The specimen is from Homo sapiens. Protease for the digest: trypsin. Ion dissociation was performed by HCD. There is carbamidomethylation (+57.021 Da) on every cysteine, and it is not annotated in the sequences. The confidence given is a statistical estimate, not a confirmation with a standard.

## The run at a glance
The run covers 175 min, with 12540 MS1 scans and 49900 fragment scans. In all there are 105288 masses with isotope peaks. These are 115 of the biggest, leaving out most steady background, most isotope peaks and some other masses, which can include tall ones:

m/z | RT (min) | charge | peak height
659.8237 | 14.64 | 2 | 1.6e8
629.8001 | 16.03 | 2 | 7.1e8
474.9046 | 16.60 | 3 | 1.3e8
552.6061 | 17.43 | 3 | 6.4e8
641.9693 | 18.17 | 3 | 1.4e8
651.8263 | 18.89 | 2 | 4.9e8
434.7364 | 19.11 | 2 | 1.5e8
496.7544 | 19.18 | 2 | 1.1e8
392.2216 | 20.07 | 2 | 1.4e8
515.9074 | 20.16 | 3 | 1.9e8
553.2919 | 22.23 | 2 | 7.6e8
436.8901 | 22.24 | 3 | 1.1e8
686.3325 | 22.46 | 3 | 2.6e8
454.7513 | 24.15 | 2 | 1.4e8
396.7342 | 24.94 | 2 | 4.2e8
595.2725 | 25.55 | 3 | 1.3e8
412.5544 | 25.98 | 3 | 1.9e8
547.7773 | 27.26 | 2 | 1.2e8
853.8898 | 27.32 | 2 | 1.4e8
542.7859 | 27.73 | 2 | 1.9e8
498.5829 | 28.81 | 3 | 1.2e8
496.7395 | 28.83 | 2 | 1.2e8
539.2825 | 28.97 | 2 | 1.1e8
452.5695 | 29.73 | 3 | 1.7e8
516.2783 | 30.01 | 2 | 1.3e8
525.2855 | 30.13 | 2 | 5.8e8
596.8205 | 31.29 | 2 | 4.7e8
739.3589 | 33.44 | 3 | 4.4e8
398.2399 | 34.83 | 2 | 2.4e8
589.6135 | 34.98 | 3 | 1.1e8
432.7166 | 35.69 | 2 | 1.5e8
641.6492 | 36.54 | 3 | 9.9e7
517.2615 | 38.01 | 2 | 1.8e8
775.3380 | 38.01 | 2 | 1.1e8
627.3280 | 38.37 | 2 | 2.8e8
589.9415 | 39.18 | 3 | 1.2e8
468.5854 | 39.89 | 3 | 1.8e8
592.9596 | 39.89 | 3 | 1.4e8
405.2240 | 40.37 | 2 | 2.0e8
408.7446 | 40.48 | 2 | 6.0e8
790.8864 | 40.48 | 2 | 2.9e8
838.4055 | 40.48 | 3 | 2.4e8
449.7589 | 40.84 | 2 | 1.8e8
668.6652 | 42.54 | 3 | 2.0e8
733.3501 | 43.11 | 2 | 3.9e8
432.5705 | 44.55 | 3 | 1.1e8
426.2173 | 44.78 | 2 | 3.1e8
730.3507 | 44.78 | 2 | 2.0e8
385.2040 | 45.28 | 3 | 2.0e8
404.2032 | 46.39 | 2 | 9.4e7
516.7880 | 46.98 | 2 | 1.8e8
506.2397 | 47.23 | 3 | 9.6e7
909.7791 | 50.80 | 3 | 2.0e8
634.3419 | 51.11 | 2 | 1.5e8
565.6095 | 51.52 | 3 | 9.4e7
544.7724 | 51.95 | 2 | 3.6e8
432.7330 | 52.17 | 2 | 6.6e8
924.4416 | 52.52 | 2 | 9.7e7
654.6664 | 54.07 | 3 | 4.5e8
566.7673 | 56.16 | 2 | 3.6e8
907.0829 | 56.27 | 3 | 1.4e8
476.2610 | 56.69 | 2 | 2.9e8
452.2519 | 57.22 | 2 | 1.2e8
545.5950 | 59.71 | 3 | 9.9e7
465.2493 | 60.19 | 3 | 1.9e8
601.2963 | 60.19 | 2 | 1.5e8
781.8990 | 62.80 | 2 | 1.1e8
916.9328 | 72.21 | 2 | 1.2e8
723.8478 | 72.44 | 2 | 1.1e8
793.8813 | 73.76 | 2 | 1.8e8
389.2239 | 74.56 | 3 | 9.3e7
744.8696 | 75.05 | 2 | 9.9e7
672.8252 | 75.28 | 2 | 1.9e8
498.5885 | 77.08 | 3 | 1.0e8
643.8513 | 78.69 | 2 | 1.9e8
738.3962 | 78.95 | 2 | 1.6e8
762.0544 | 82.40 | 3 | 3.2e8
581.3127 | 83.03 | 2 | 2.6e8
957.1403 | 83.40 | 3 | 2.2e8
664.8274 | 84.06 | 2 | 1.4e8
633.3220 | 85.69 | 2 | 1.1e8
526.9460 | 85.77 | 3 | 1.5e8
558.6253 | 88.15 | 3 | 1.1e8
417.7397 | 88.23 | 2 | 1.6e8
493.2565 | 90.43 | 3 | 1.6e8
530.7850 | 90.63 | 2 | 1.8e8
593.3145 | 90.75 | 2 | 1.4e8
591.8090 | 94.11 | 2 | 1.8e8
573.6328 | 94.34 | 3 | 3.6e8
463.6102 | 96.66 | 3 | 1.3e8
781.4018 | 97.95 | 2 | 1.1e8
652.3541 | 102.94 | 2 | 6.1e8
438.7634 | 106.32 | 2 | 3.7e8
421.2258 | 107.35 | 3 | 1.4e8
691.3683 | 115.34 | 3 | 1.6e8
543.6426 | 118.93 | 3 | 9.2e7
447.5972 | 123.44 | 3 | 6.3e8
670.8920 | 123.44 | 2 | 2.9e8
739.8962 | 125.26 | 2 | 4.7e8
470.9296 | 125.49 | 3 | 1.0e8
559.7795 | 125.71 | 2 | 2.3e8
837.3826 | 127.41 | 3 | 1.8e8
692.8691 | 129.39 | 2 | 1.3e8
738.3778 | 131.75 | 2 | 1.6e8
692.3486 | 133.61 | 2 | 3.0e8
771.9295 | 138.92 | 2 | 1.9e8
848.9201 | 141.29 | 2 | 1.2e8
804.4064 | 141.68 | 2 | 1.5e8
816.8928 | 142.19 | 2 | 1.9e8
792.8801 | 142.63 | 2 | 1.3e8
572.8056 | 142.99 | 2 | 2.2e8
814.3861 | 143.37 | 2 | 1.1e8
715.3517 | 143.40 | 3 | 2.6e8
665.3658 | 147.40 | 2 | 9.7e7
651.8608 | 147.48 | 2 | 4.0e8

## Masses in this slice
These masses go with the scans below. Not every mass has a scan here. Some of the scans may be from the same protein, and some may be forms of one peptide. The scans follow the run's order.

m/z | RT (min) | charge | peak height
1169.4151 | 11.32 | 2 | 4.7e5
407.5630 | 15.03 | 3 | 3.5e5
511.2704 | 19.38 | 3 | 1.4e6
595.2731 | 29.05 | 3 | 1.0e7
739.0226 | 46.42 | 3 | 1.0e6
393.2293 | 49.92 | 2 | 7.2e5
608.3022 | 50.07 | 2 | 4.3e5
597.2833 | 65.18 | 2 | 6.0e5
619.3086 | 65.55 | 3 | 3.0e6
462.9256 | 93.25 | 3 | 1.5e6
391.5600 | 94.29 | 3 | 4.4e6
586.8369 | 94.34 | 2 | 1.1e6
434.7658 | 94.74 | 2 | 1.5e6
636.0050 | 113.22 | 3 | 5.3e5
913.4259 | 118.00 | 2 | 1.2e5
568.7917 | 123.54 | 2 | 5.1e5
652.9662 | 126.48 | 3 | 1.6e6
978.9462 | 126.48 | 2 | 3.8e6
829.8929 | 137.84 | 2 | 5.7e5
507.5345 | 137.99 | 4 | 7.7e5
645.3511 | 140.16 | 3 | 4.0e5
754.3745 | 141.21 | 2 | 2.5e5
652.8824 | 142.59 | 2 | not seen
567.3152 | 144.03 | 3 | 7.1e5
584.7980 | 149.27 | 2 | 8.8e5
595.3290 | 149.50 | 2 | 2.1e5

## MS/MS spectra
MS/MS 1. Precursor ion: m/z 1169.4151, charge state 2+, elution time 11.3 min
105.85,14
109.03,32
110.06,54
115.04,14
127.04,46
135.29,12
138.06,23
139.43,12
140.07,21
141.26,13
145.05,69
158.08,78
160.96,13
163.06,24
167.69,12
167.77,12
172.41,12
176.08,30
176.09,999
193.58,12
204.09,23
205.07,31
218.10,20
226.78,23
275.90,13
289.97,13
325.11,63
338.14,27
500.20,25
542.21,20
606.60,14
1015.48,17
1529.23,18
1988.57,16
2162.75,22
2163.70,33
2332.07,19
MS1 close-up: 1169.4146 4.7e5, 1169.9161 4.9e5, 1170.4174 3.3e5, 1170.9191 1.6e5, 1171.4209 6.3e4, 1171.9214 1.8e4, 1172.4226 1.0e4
What each peak is: none
Rank 1: no peptide assigned

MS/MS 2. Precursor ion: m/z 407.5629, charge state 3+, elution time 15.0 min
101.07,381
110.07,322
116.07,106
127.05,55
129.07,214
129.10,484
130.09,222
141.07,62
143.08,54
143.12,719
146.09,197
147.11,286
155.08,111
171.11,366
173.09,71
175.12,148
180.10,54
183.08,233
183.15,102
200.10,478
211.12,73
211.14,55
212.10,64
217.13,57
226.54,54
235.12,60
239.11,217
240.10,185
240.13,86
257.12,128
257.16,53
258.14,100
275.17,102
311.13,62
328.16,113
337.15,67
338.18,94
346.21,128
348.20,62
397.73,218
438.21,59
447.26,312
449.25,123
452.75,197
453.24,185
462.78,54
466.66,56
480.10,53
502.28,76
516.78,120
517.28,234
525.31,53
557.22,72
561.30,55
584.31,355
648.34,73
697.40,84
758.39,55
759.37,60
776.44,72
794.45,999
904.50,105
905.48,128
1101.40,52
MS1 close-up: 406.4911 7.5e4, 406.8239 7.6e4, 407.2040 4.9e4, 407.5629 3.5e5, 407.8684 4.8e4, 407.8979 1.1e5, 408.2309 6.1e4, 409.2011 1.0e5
What each peak is: 101.07: imm Q, 110.07: imm H, 129.10: y1-H2O, 130.09: y1-NH3, 143.12: a2, 147.11: y1, 155.08: int. TA-H2O, 171.11: b2, 173.09: int. TA, 183.15: int. PL-CO, 200.10: int. AQ, 211.12: int. HT-CO, 211.14: int. PL, 239.11: int. HT, 257.12: int. QQ, 257.16: y2-H2O, 258.14: y2-NH3, 275.17: y2, 328.16: int. AQQ, 346.21: y3, 348.20: int. PLH, 397.73: y7²⁺, 438.21: int. HTAQ, 447.26: y4, 449.25: int. PLHT, 452.75: y8-H2O²⁺, 453.24: y8-NH3²⁺, 516.78: y9-H2O²⁺, 517.28: y9-NH3²⁺, 561.30: y10²⁺, 584.31: y5, 648.34: int. PLHTAQ, 697.40: y6, 776.44: y7-H2O, 794.45: y7, 904.50: y8-H2O, 905.48: y8-NH3
Rank 1: VAQQPLHTAQK
P(correct): 0.99
From: Glutamyl-tRNA(Gln) amidotransferase subunit B, mitochondrial (GATB, O75879)

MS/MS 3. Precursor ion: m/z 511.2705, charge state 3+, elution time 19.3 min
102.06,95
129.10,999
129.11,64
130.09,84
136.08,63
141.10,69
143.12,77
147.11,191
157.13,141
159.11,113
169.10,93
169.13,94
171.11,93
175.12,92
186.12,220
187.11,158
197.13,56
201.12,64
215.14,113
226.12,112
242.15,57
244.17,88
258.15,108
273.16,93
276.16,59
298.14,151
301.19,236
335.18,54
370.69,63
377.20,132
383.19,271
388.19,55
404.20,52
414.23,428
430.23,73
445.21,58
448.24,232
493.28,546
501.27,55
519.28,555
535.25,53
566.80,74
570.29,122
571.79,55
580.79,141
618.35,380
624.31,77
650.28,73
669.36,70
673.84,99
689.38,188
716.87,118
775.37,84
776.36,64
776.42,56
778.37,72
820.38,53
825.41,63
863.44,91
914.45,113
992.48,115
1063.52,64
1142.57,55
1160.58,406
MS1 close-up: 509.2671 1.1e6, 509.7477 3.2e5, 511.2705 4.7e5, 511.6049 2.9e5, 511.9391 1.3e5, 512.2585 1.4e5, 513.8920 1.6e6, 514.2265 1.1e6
What each peak is: 102.06: imm E, 129.10: y1-H2O, 130.09: y1-NH3, 143.12: int. AV-CO, 147.11: y1, 159.11: a2, 169.10: b2-H2O, 171.11: int. AV, 186.12: int. GK, 187.11: b2, 226.12: b3-H2O, 242.15: int. AVA, 258.15: y2-H2O, 273.16: int. SGK, 276.16: y2, 298.14: int. PAE, 335.18: b7²⁺, 377.20: y3, 430.23: y4-H2O, 448.24: y4, 501.27: y5-H2O, 519.28: y5, 571.79: y12-H2O²⁺, 580.79: y12²⁺, 618.35: y6, 669.36: b7, 689.38: y7, 716.87: y15²⁺, 825.41: b9-H2O, 863.44: y9, 914.45: b10, 992.48: y10, 1063.52: y11, 1142.57: y12-H2O, 1160.58: y12
Rank 1: VSGKPAESSAVAATEK
P(correct): 0.99
From: NADH dehydrogenase [ubiquinone] 1 alpha subcomplex subunit 7 (NDUFA7, O95182)

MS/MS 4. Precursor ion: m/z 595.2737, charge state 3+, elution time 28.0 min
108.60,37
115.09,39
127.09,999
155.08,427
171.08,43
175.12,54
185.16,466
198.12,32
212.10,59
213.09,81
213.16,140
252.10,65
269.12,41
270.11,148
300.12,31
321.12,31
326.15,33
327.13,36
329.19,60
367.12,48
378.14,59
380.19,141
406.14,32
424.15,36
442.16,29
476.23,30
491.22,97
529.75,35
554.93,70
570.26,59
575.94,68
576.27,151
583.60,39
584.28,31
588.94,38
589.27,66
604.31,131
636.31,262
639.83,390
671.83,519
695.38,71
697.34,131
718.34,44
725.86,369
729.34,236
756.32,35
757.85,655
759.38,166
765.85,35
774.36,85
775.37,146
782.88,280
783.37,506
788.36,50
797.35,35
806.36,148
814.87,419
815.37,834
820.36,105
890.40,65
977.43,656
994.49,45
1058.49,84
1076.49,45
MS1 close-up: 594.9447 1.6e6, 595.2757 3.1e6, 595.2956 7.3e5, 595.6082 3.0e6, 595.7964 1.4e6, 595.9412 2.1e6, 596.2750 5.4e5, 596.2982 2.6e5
What each peak is: none
Rank 1: none found

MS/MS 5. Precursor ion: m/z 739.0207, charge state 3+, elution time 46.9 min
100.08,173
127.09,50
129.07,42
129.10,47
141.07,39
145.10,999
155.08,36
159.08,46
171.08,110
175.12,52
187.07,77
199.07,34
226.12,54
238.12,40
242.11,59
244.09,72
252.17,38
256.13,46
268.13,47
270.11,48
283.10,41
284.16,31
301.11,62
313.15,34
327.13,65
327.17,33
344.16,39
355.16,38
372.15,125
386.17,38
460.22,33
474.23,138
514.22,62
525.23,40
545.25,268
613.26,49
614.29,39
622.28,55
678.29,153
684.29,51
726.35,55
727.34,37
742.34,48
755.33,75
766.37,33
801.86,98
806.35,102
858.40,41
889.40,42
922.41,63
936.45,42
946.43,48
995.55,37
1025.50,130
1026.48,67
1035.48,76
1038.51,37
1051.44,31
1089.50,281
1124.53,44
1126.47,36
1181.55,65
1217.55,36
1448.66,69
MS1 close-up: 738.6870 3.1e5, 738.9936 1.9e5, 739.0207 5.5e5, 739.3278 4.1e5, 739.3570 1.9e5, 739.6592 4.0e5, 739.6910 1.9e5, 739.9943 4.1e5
What each peak is: none
Rank 1: unknown

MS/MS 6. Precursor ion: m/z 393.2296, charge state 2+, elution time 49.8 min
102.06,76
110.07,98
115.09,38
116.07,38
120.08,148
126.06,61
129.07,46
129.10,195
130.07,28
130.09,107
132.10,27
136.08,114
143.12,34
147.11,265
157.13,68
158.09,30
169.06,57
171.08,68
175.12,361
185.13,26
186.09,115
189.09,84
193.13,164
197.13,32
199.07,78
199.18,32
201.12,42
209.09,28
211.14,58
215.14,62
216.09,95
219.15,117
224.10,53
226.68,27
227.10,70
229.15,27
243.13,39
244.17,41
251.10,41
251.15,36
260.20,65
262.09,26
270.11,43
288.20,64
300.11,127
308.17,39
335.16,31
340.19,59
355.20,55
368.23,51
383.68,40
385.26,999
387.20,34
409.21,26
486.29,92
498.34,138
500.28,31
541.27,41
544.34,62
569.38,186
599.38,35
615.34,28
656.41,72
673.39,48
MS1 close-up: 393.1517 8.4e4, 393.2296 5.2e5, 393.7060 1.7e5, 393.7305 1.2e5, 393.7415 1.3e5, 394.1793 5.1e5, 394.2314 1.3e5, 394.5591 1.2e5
What each peak is: 158.09: y1-NH3, 175.12: y1, 189.09: a2, 199.07: b2-H2O, 270.11: b3-H2O, 288.20: y2, 368.23: y3-NH3, 385.26: y3, 498.34: y4, 569.38: y5
Rank 1: TDAIPIR
P(correct): 0.99
From: Nebulin (NEB, P20929)

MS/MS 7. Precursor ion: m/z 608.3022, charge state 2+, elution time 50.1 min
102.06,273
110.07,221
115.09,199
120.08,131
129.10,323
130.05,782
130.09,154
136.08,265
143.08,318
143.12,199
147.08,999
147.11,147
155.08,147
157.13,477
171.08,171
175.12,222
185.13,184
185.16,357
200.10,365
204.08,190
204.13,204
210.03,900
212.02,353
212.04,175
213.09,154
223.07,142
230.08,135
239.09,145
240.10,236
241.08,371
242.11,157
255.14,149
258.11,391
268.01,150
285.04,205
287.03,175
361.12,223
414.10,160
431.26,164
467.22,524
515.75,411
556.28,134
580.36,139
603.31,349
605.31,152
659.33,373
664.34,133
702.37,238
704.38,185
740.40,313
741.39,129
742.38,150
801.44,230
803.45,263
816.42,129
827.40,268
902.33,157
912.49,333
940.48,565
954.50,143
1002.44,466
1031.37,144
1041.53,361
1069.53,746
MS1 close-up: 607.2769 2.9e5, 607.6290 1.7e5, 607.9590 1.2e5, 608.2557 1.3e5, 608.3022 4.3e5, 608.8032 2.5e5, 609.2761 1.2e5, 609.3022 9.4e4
What each peak is: 102.06: imm E, 130.05: y1-NH3, 147.08: y1, 230.08: b2, 258.11: y2-H2O, 556.28: b5, 816.42: y7, 827.40: b8, 912.49: a9, 940.48: b9, 1041.53: a10, 1069.53: b10
Rank 1: DNGIRPSSLEQ
P(correct): 0.99
From: Trifunctional enzyme subunit beta, mitochondrial (HADHB, P55084)

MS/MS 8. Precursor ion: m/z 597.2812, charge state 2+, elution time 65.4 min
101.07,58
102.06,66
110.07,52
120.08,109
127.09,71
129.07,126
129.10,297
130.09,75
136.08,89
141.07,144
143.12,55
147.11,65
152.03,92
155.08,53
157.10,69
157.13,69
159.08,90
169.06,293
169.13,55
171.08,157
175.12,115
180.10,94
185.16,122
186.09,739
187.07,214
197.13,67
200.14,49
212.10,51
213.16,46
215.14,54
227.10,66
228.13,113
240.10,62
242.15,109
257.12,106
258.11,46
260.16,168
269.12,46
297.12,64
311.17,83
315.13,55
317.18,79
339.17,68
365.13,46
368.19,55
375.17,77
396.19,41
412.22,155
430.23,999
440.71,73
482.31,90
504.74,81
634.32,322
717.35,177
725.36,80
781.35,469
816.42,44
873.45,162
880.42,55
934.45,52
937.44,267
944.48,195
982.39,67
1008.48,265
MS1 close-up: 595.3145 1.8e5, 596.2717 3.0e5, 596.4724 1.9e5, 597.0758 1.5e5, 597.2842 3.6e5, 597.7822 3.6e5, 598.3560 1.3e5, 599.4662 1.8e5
What each peak is: none
Rank 1: no confident match

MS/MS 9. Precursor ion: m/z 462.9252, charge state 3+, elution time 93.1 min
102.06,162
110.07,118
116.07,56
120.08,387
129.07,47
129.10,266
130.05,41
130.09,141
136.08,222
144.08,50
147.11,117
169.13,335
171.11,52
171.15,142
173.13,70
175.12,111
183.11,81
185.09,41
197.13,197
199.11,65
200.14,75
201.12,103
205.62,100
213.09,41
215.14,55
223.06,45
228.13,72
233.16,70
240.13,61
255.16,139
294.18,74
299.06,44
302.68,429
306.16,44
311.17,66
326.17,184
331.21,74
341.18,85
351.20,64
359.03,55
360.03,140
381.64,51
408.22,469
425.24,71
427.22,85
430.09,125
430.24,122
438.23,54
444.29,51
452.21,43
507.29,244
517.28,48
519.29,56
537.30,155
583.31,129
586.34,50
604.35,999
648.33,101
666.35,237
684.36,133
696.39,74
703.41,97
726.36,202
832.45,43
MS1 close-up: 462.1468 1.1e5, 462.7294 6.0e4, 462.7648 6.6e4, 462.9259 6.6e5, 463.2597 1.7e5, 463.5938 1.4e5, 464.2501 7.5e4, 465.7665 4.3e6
What each peak is: 102.06: a1, 120.08: imm F, 129.10: y1-H2O, 130.09: y1-NH3, 147.11: y1, 169.13: int. PV-CO, 171.11: int. TP-CO, 197.13: int. PV, 199.11: int. TP, 240.13: b2-H2O, 294.18: y2, 302.68: y6²⁺, 311.17: int. PVGG, 326.17: int. PVE, 341.18: b3-H2O, 351.20: y3, 408.22: y4, 425.24: int. PVEV, 427.22: int. TPVE, 438.23: b4-H2O, 507.29: y5, 537.30: b5-H2O, 604.35: y6, 666.35: b6-H2O, 684.36: b6, 703.41: y7, 832.45: y8
Rank 1: EKTPVEVPVGGFK
P(correct): 0.99
From: Plectin (PLEC, Q15149)

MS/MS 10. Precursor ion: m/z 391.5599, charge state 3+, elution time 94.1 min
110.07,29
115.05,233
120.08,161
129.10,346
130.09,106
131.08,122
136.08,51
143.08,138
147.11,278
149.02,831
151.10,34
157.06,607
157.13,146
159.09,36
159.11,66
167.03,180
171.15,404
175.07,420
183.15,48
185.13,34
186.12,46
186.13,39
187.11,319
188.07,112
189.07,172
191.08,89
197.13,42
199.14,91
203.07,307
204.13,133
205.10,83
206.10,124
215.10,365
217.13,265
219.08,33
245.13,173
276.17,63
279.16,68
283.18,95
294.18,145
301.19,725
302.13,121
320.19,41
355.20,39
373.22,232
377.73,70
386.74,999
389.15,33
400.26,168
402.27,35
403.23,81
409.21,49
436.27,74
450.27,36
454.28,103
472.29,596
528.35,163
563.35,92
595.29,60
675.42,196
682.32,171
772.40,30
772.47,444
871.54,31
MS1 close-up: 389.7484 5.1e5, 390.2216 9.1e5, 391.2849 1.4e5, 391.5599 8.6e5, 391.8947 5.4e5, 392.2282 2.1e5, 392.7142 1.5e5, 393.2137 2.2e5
What each peak is: 120.08: imm F, 129.10: y1-H2O, 130.09: y1-NH3, 147.11: y1, 151.10: y3²⁺, 171.15: int. VV-CO, 175.07: a2, 186.12: y2-H2O, 187.11: y2-NH3, 197.13: int. VP, 199.14: int. VV, 203.07: b2, 204.13: y2, 215.10: int. DV, 217.13: int. PF-CO, 245.13: int. PF, 276.17: int. FK, 283.18: y3-H2O, 301.19: y3, 302.13: b3, 373.22: int. PFK, 386.74: y7²⁺, 400.26: y4, 436.27: y8²⁺, 472.29: int. VPFK, 528.35: y5, 675.42: y6, 772.47: y7, 871.54: y8
Rank 1: SDVVPFKVPGK
P(correct): 0.99
From: Trifunctional enzyme subunit beta, mitochondrial (HADHB, P55084)

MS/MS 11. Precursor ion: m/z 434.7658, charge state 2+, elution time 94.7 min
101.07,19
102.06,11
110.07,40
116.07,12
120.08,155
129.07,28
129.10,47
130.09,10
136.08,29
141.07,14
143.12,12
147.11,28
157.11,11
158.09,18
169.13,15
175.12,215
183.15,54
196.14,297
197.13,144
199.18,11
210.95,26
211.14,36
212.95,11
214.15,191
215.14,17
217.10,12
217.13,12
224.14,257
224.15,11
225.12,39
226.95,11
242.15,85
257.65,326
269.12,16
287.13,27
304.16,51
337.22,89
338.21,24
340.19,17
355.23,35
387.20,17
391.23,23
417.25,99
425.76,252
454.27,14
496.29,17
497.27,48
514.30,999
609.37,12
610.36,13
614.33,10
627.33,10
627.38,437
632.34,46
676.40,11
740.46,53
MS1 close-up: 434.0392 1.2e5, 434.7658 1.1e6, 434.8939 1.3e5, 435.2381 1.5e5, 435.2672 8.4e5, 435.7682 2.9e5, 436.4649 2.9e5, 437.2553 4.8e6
What each peak is: 101.07: a1, 102.06: imm E, 157.11: y1-H2O, 158.09: y1-NH3, 175.12: y1, 183.15: int. LP-CO, 211.14: int. LP, 214.15: a2, 224.14: b2-H2O, 225.12: b2-NH3, 242.15: b2, 257.65: y4²⁺, 287.13: y2-NH3, 304.16: y2, 337.22: b3-H2O, 338.21: b3-NH3, 340.19: int. PLE, 355.23: b3, 417.25: y3, 425.76: p-H2O²⁺, 496.29: y4-H2O, 497.27: y4-NH3, 514.30: y4, 609.37: y5-H2O, 610.36: y5-NH3, 627.38: y5, 676.40: b6-H2O, 740.46: y6
Rank 1: QLLPLER
P(correct): 0.95
From: Calcium/calmodulin-dependent protein kinase kinase 1 (CAMKK1, Q8N5S9) (or a close relative)

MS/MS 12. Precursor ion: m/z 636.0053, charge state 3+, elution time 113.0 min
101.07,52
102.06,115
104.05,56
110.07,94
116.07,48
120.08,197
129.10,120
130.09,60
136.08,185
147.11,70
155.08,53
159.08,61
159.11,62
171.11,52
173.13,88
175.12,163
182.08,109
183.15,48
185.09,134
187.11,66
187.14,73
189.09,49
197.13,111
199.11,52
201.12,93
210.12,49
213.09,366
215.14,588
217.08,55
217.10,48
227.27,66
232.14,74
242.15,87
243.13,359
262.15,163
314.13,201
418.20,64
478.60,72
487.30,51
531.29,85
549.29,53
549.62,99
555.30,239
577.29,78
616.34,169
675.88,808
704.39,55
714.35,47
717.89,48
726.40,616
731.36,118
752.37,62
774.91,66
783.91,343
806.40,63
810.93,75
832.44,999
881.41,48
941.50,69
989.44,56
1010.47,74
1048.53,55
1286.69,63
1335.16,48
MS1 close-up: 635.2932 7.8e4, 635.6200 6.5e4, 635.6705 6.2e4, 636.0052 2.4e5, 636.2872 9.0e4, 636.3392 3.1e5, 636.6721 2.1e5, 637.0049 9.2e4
What each peak is: 101.07: imm Q, 102.06: imm E, 155.08: int. PG, 171.11: int. TP-CO, 175.12: y1, 185.09: int. PD-CO, 189.09: int. DT-CO, 197.13: int. VP, 199.11: int. TP, 213.09: int. PD, 215.14: a2, 217.08: int. DT, 242.15: int. LQ, 243.13: b2, 314.13: int. PDT, 487.30: y4, 555.30: y15³⁺, 616.34: y5, 675.88: y12²⁺, 717.89: y13-NH3²⁺, 726.40: y13²⁺, 731.36: y6, 774.91: y14-H2O²⁺, 783.91: y14²⁺, 832.44: y15²⁺, 941.50: y8
Rank 1: IEPDTPGRVPLDEALQR
P(correct): 0.99
From: Plectin (PLEC, Q15149)

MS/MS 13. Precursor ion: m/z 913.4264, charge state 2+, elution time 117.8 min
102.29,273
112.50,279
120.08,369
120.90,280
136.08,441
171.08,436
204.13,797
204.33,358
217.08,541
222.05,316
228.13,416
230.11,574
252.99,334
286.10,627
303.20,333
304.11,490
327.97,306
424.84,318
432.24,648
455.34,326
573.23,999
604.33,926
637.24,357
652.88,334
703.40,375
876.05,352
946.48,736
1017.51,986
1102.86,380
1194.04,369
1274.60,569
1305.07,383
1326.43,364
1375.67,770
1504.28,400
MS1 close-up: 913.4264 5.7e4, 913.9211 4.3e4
What each peak is: 120.08: imm F, 204.13: y2, 217.08: b2, 228.13: int. QV, 286.10: b3-H2O, 303.20: y3, 304.11: b3, 432.24: y4, 604.33: y6, 703.40: y7, 946.48: y9, 1017.51: y10, 1375.67: y13
Rank 1: TDSFTEQADQVTAEVGK
P(correct): 0.99
From: Dihydropteridine reductase (QDPR, P09417)

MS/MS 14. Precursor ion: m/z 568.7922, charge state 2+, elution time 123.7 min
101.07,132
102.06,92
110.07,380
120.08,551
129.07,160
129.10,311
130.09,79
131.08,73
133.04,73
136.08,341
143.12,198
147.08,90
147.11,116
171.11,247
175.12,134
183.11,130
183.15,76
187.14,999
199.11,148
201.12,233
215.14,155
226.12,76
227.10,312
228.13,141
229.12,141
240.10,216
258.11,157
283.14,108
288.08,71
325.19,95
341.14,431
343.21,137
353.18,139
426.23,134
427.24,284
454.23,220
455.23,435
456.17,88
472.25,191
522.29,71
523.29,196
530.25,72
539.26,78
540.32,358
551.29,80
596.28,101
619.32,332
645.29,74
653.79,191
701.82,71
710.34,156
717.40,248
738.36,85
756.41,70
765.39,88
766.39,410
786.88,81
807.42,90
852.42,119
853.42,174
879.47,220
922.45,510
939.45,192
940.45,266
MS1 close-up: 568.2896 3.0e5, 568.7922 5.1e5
What each peak is: 101.07: imm Q, 102.06: a1, 120.08: imm F, 175.12: y1, 240.10: b2-H2O, 258.11: b2, 343.21: y3, 353.18: b3-H2O, 472.25: y4, 619.32: y5, 766.39: y6, 879.47: y7
Rank 1: EQLFFEAPR
P(correct): 0.99
From: Echinoderm microtubule-associated protein-like 5 (EML5, Q05BV3) (or a close relative)

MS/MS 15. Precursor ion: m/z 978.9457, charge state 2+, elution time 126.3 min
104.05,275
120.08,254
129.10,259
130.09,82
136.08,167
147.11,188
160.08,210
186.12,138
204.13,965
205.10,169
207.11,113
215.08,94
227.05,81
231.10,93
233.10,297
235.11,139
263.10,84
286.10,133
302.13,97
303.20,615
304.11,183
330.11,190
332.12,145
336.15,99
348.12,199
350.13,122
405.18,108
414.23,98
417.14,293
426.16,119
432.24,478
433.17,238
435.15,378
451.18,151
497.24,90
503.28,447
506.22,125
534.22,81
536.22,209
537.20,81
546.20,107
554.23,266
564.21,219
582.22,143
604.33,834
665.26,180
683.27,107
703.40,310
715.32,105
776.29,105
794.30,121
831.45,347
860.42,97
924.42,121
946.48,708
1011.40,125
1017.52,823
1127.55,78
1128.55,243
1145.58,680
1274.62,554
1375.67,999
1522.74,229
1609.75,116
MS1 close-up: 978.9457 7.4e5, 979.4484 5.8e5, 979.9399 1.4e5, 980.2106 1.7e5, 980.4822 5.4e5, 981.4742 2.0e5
Relative to scan 13, this peptide measures about 131.04 Da heavier. The peaks in common include that scan's y2, y3, y4, y6, y7, y9, y10 and y13. Shifted by that mass: scan 13's b2 to 348.12 (b3 here), b3 to 435.15 (b4 here).
What each peak is: 104.05: imm M, 120.08: imm F, 129.10: y1-H2O, 130.09: y1-NH3, 147.11: y1, 186.12: y2-H2O, 204.13: y2, 205.10: a2, 207.11: int. SF-CO, 215.08: b2-H2O, 231.10: int. TE, 233.10: b2, 235.11: int. SF, 286.10: int. TDS-H2O, 302.13: int. TAE, 303.20: y3, 304.11: int. TDS, 330.11: b3-H2O, 332.12: int. DSF-H2O, 336.15: int. SFT, 348.12: b3, 350.13: int. DSF, 414.23: y4-H2O, 417.14: b4-H2O, 432.24: y4, 435.15: b4, 451.18: int. TDSF, 503.28: y5, 506.22: int. FTEQ, 554.23: a5, 564.21: b5-H2O, 582.22: b5, 604.33: y6, 665.26: b6-H2O, 683.27: b6, 703.40: y7, 794.30: b7-H2O, 831.45: y8, 946.48: y9, 1011.40: b9, 1017.52: y10, 1128.55: y11-NH3, 1145.58: y11, 1274.62: y12, 1375.67: y13, 1522.74: y14
Rank 1: MTDSFTEQADQVTAEVGK
P(correct): 0.99
From: Dihydropteridine reductase (QDPR, P09417)

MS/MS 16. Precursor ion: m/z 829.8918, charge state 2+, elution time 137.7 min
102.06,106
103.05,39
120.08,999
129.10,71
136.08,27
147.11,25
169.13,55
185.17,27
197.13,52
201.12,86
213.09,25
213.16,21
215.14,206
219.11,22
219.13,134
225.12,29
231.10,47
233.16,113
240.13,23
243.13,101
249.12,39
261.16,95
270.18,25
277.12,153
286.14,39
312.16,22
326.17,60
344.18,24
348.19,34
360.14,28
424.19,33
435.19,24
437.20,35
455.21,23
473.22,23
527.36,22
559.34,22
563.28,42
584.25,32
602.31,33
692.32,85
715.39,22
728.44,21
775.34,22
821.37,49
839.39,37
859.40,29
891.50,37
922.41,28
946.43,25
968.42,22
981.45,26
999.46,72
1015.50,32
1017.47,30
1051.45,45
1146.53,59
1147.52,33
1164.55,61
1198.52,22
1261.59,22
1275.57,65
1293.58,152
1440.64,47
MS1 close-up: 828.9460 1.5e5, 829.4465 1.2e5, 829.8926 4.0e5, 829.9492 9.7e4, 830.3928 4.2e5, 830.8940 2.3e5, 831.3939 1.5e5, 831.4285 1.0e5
What each peak is: 102.06: a1, 120.08: imm F, 201.12: y2-H2O, 213.09: int. TE-H2O, 215.14: a2, 219.11: int. AF, 219.13: y2, 225.12: b2-H2O, 231.10: int. TE, 233.16: int. FL-CO, 243.13: b2, 249.12: int. FE-CO, 261.16: int. FL, 277.12: int. FE, 326.17: b3-H2O, 344.18: b3, 348.19: y3-H2O, 360.14: int. TEE, 424.19: int. FEF, 435.19: int. ESAF, 455.21: b4-H2O, 473.22: b4, 584.25: b5-H2O, 859.40: b7, 946.43: b8, 999.46: b9-H2O, 1017.47: b9, 1146.53: b10-H2O, 1147.52: b10-NH3, 1164.55: b10, 1275.57: b11-H2O, 1293.58: b11, 1440.64: b12
Rank 1: ELTEEKESAFEFLS
P(correct): 0.99
From: Malate dehydrogenase, cytoplasmic (MDH1, P40925)

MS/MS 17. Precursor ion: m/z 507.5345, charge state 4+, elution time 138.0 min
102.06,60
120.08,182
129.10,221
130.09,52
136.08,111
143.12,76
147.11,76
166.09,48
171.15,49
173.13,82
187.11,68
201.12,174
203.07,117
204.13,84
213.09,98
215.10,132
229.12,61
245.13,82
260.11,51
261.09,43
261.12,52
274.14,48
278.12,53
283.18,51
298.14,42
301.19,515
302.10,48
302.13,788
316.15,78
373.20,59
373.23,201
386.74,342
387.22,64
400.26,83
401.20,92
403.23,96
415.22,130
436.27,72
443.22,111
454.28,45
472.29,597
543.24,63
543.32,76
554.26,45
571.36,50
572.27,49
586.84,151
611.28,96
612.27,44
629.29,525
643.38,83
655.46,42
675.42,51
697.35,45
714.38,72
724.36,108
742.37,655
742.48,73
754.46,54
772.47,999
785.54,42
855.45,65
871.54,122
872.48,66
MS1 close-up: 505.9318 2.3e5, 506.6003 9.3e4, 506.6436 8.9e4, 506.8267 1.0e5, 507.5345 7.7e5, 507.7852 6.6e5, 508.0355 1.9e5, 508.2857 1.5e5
Relative to scan 10, this peptide measures about 854.45 Da heavier. Shared peaks include that scan's y2, y3, y4, y6, y7, y7²⁺, y8 and y8²⁺.
What each peak is: 102.06: imm E, 120.08: imm F, 129.10: y1-H2O, 130.09: y1-NH3, 147.11: y1, 173.13: int. LS-CO, 187.11: y2-NH3, 201.12: int. LS, 203.07: int. SD, 204.13: y2, 215.10: int. DV, 245.13: int. PF, 283.18: y3-H2O, 298.14: int. LSD-H2O, 301.19: y3, 302.10: int. DEG, 302.13: int. SDV, 316.15: int. LSD, 386.74: y7²⁺, 400.26: y4, 401.20: int. SDVV, 415.22: int. LSDV, 436.27: y8²⁺, 443.22: b4, 472.29: int. VPFK, 543.32: y10²⁺, 554.26: b5-H2O, 572.27: b5, 586.84: y11²⁺, 611.28: b6-H2O, 629.29: b6, 643.38: y12²⁺, 675.42: y6, 714.38: a7, 724.36: b7-H2O, 742.37: b7, 772.47: y7, 855.45: b8, 871.54: y8
Rank 1: KAQDEGLLSDVVPFKVPGK
P(correct): 0.99
From: Trifunctional enzyme subunit beta, mitochondrial (HADHB, P55084)

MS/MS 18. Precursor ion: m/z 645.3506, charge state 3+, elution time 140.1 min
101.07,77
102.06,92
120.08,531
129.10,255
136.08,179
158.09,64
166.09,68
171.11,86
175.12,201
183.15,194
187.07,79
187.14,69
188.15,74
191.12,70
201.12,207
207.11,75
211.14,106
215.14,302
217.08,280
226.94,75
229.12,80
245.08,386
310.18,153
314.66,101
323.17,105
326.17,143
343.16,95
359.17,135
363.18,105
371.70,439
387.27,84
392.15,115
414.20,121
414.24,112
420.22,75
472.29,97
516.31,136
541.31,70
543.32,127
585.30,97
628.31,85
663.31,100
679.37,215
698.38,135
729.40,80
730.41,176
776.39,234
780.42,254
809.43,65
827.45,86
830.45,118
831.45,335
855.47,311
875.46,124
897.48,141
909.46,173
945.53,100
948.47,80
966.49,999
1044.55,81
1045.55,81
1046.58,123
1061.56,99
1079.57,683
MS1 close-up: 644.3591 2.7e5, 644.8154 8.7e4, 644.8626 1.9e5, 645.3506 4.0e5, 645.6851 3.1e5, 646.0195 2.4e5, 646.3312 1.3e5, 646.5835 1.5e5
What each peak is: 102.06: imm E, 120.08: imm F, 136.08: imm Y, 158.09: y1-NH3, 171.11: int. LG, 175.12: y1, 183.15: int. PL-CO, 187.07: int. GE, 211.14: int. PL, 314.66: b6-NH3²⁺, 323.17: b6²⁺, 359.17: int. PFN, 363.18: b7-NH3²⁺, 371.70: b7²⁺, 387.27: y3, 516.31: y4, 628.31: b6-NH3, 679.37: y5, 780.42: y6, 855.47: b8, 909.46: y7, 948.47: y8-H2O, 966.49: y8, 1061.56: y9-H2O, 1079.57: y9
Rank 1: TGKPFNPLLGETYELVR
P(correct): 0.99
From: Oxysterol-binding protein-related protein 1 (OSBPL1A, Q9BXW6)
Probable co-eluting peptide: ELTITWAPLSR (2+), giving 472.29: y4, 543.32: y5, 729.40: y6, 830.45: y7

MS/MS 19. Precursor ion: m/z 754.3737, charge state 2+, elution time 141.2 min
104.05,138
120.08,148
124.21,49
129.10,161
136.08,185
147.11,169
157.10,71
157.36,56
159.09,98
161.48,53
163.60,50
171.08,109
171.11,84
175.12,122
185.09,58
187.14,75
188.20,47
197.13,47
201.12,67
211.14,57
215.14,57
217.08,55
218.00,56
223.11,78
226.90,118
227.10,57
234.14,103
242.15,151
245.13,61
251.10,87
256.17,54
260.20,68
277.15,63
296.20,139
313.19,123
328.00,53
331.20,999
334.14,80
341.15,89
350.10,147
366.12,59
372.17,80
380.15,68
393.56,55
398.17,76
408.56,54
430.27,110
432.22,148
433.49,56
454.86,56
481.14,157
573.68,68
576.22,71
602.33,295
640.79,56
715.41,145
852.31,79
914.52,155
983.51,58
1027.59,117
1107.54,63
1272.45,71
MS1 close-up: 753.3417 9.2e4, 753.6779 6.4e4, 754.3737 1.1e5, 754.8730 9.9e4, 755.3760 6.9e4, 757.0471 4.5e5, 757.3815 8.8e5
What each peak is: 104.05: imm M, 129.10: y1-H2O, 147.11: y1, 234.14: y2, 313.19: y3-H2O, 331.20: y3, 350.10: b3, 366.12: int. SM[Oxidation]M, 372.17: int. IEE, 430.27: y4, 481.14: b4, 576.22: b5-H2O, 852.31: b7, 914.52: y8, 1027.59: y9
Rank 1: DSM[Oxidation]MIEELLVPSK
P(correct): 0.90
Also possible: DSMM[Oxidation]IEELLVPSK (prob. 0.10)
Localization is not certain.
From: Ankyrin-3 (ANK3, Q12955)

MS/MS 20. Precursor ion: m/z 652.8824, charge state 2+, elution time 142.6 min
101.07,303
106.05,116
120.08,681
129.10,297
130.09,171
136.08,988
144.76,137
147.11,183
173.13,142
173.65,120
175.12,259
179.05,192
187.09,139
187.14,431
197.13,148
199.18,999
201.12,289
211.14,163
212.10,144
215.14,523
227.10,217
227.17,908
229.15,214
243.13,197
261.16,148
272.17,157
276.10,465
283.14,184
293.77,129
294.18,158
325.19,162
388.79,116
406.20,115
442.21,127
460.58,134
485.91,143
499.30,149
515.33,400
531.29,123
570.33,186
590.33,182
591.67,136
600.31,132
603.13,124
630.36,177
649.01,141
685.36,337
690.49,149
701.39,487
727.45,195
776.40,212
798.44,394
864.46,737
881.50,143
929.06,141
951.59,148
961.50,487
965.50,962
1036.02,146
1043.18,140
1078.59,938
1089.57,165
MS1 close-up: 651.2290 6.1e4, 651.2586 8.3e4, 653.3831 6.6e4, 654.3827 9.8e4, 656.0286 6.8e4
What each peak is: 136.08: imm Y, 175.12: y1, 199.18: a2, 227.17: b2, 515.33: y4, 630.36: y5, 701.39: y6, 864.46: y7, 965.50: y8, 1078.59: y9
Rank 1: LLLTYADNILR
P(correct): 0.99
From: Peptide-N(4)-(N-acetyl-beta-glucosaminyl)asparagine amidase (NGLY1, Q96IV0)

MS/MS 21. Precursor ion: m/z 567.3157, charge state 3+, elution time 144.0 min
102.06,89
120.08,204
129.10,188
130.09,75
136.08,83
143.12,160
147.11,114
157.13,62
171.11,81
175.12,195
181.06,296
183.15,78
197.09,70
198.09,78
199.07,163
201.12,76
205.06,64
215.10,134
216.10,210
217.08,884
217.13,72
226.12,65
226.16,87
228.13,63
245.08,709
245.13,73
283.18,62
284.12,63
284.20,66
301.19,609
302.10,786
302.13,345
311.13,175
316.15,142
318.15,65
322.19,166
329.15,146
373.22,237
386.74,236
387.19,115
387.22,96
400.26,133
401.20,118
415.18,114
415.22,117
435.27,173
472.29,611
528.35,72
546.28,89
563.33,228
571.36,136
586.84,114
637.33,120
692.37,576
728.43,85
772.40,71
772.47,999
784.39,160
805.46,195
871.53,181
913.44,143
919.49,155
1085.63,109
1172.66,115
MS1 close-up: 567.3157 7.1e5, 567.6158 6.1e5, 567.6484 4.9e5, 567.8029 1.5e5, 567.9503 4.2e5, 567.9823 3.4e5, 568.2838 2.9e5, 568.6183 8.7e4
Compared with scan 17, this peptide measures about 327.18 Da lighter. Shared peaks include scan 17's y1, y3, y4, y7, y7²⁺, y8 and y11²⁺. Shifted by that mass: scan 17's b5 to 245.08 (b2 here), b6 to 302.10 (b3 here), b7 to 415.18 (b4 here).
What each peak is: 102.06: imm E, 120.08: imm F, 129.10: y1-H2O, 130.09: y1-NH3, 143.12: int. GL-CO, 147.11: y1, 171.11: int. GL, 201.12: int. LS, 215.10: int. DV, 217.08: a2, 217.13: int. PF-CO, 245.08: b2, 245.13: int. PF, 283.18: y3-H2O, 284.12: int. SDV-H2O, 284.20: int. GLL, 301.19: y3, 302.10: b3, 302.13: int. SDV, 316.15: int. LSD, 373.22: int. PFK, 386.74: y7²⁺, 387.19: a4, 400.26: y4, 401.20: int. SDVV, 415.18: b4, 415.22: int. LSDV, 472.29: int. VPFK, 528.35: y5, 586.84: y11²⁺, 728.43: y14²⁺, 772.47: y7, 871.53: y8, 1085.63: y10, 1172.66: y11
Rank 1: DEGLLSDVVPFKVPGK
P(correct): 0.99
From: Trifunctional enzyme subunit beta, mitochondrial (HADHB, P55084)

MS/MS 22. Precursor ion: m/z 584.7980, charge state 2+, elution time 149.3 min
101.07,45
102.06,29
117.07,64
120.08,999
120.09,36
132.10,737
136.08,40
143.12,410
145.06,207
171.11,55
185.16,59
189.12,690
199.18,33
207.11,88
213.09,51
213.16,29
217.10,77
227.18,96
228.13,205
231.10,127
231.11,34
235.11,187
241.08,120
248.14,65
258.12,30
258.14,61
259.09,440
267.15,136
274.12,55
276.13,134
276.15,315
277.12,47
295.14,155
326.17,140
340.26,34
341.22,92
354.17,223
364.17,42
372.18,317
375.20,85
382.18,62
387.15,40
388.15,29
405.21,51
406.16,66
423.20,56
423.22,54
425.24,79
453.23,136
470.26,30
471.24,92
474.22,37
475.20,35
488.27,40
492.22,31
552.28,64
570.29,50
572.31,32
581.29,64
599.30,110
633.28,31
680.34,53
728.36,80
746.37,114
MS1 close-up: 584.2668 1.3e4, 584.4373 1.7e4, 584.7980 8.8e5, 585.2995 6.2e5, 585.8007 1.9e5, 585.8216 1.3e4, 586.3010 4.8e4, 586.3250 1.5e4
What each peak is: none
Rank 1: not identified

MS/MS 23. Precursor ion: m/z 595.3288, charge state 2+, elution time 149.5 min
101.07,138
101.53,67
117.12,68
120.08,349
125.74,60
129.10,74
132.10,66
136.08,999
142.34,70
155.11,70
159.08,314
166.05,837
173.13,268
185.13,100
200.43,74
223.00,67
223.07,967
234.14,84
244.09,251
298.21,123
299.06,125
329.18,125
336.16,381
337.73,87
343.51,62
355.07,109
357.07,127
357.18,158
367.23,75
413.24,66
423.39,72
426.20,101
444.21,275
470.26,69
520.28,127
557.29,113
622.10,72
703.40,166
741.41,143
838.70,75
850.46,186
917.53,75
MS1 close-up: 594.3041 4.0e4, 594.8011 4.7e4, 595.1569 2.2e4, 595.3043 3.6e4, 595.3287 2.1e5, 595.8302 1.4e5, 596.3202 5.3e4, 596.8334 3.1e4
What each peak is: 101.07: imm Q, 159.08: y2-CH4SO, 166.05: y1, 173.13: a2, 185.13: int. IA, 223.07: y2, 244.09: int. QD, 298.21: int. IIA, 329.18: b3, 336.16: y3, 357.18: int. LQD, 413.24: int. DIIA, 426.20: b4-H2O, 444.21: b4, 470.26: int. LQDI, 520.28: y5, 557.29: b5, 741.41: b7
Rank 1: SLQDIIAILGM[Oxidation]
P(correct): 0.99
From: ATP synthase F(1) complex subunit beta, mitochondrial (ATP5F1B, P06576)

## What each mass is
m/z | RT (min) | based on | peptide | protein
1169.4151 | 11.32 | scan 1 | unknown | -
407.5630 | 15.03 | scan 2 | VAQQPLHTAQK | GATB
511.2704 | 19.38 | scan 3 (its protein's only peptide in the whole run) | VSGKPAESSAVAATEK | NDUFA7 (rests on one peptide)
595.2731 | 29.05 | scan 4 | unknown | -
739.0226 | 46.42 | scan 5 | unknown | -
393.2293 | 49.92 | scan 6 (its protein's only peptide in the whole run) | TDAIPIR | NEB (rests on one peptide)
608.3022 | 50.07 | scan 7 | DNGIRPSSLEQ | HADHB
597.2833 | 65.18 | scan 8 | unknown | -
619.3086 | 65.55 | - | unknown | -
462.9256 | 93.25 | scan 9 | EKTPVEVPVGGFK | PLEC
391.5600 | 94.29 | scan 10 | SDVVPFKVPGK | HADHB
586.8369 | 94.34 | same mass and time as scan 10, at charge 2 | SDVVPFKVPGK | HADHB
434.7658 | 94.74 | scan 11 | QLLPLER | CAMKK1 (or a close relative)
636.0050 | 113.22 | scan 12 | IEPDTPGRVPLDEALQR | PLEC
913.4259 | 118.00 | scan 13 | TDSFTEQADQVTAEVGK | QDPR
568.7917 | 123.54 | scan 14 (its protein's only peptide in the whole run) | EQLFFEAPR | EML5 (or a close relative) (rests on one peptide)
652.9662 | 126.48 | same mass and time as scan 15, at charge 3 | MTDSFTEQADQVTAEVGK | QDPR
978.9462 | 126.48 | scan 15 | MTDSFTEQADQVTAEVGK | QDPR
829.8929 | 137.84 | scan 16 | ELTEEKESAFEFLS | MDH1
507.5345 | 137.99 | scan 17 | KAQDEGLLSDVVPFKVPGK | HADHB
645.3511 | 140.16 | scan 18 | TGKPFNPLLGETYELVR | OSBPL1A
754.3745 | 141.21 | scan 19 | DSM[Oxidation]MIEELLVPSK (site uncertain) | ANK3
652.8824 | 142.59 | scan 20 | LLLTYADNILR | NGLY1
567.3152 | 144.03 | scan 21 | DEGLLSDVVPFKVPGK | HADHB
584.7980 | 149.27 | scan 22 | unknown | -
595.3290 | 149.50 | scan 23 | SLQDIIAILGM[Oxidation] | ATP5F1B

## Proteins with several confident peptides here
- Scans 7, 10, 17 and 21: 4 peptides of Trifunctional enzyme subunit beta, mitochondrial (HADHB, P55084). These scans cover residues 254-272 and 278-288 of its 474 residues.
- Scans 9 and 12: 2 peptides of Plectin (PLEC, Q15149). These scans cover residues 3372-3384 and 4535-4551 of its 4684 residues.
- Scans 13 and 15: 2 peptides of Dihydropteridine reductase (QDPR, P09417). These scans cover residues 56-73 of its 244 residues.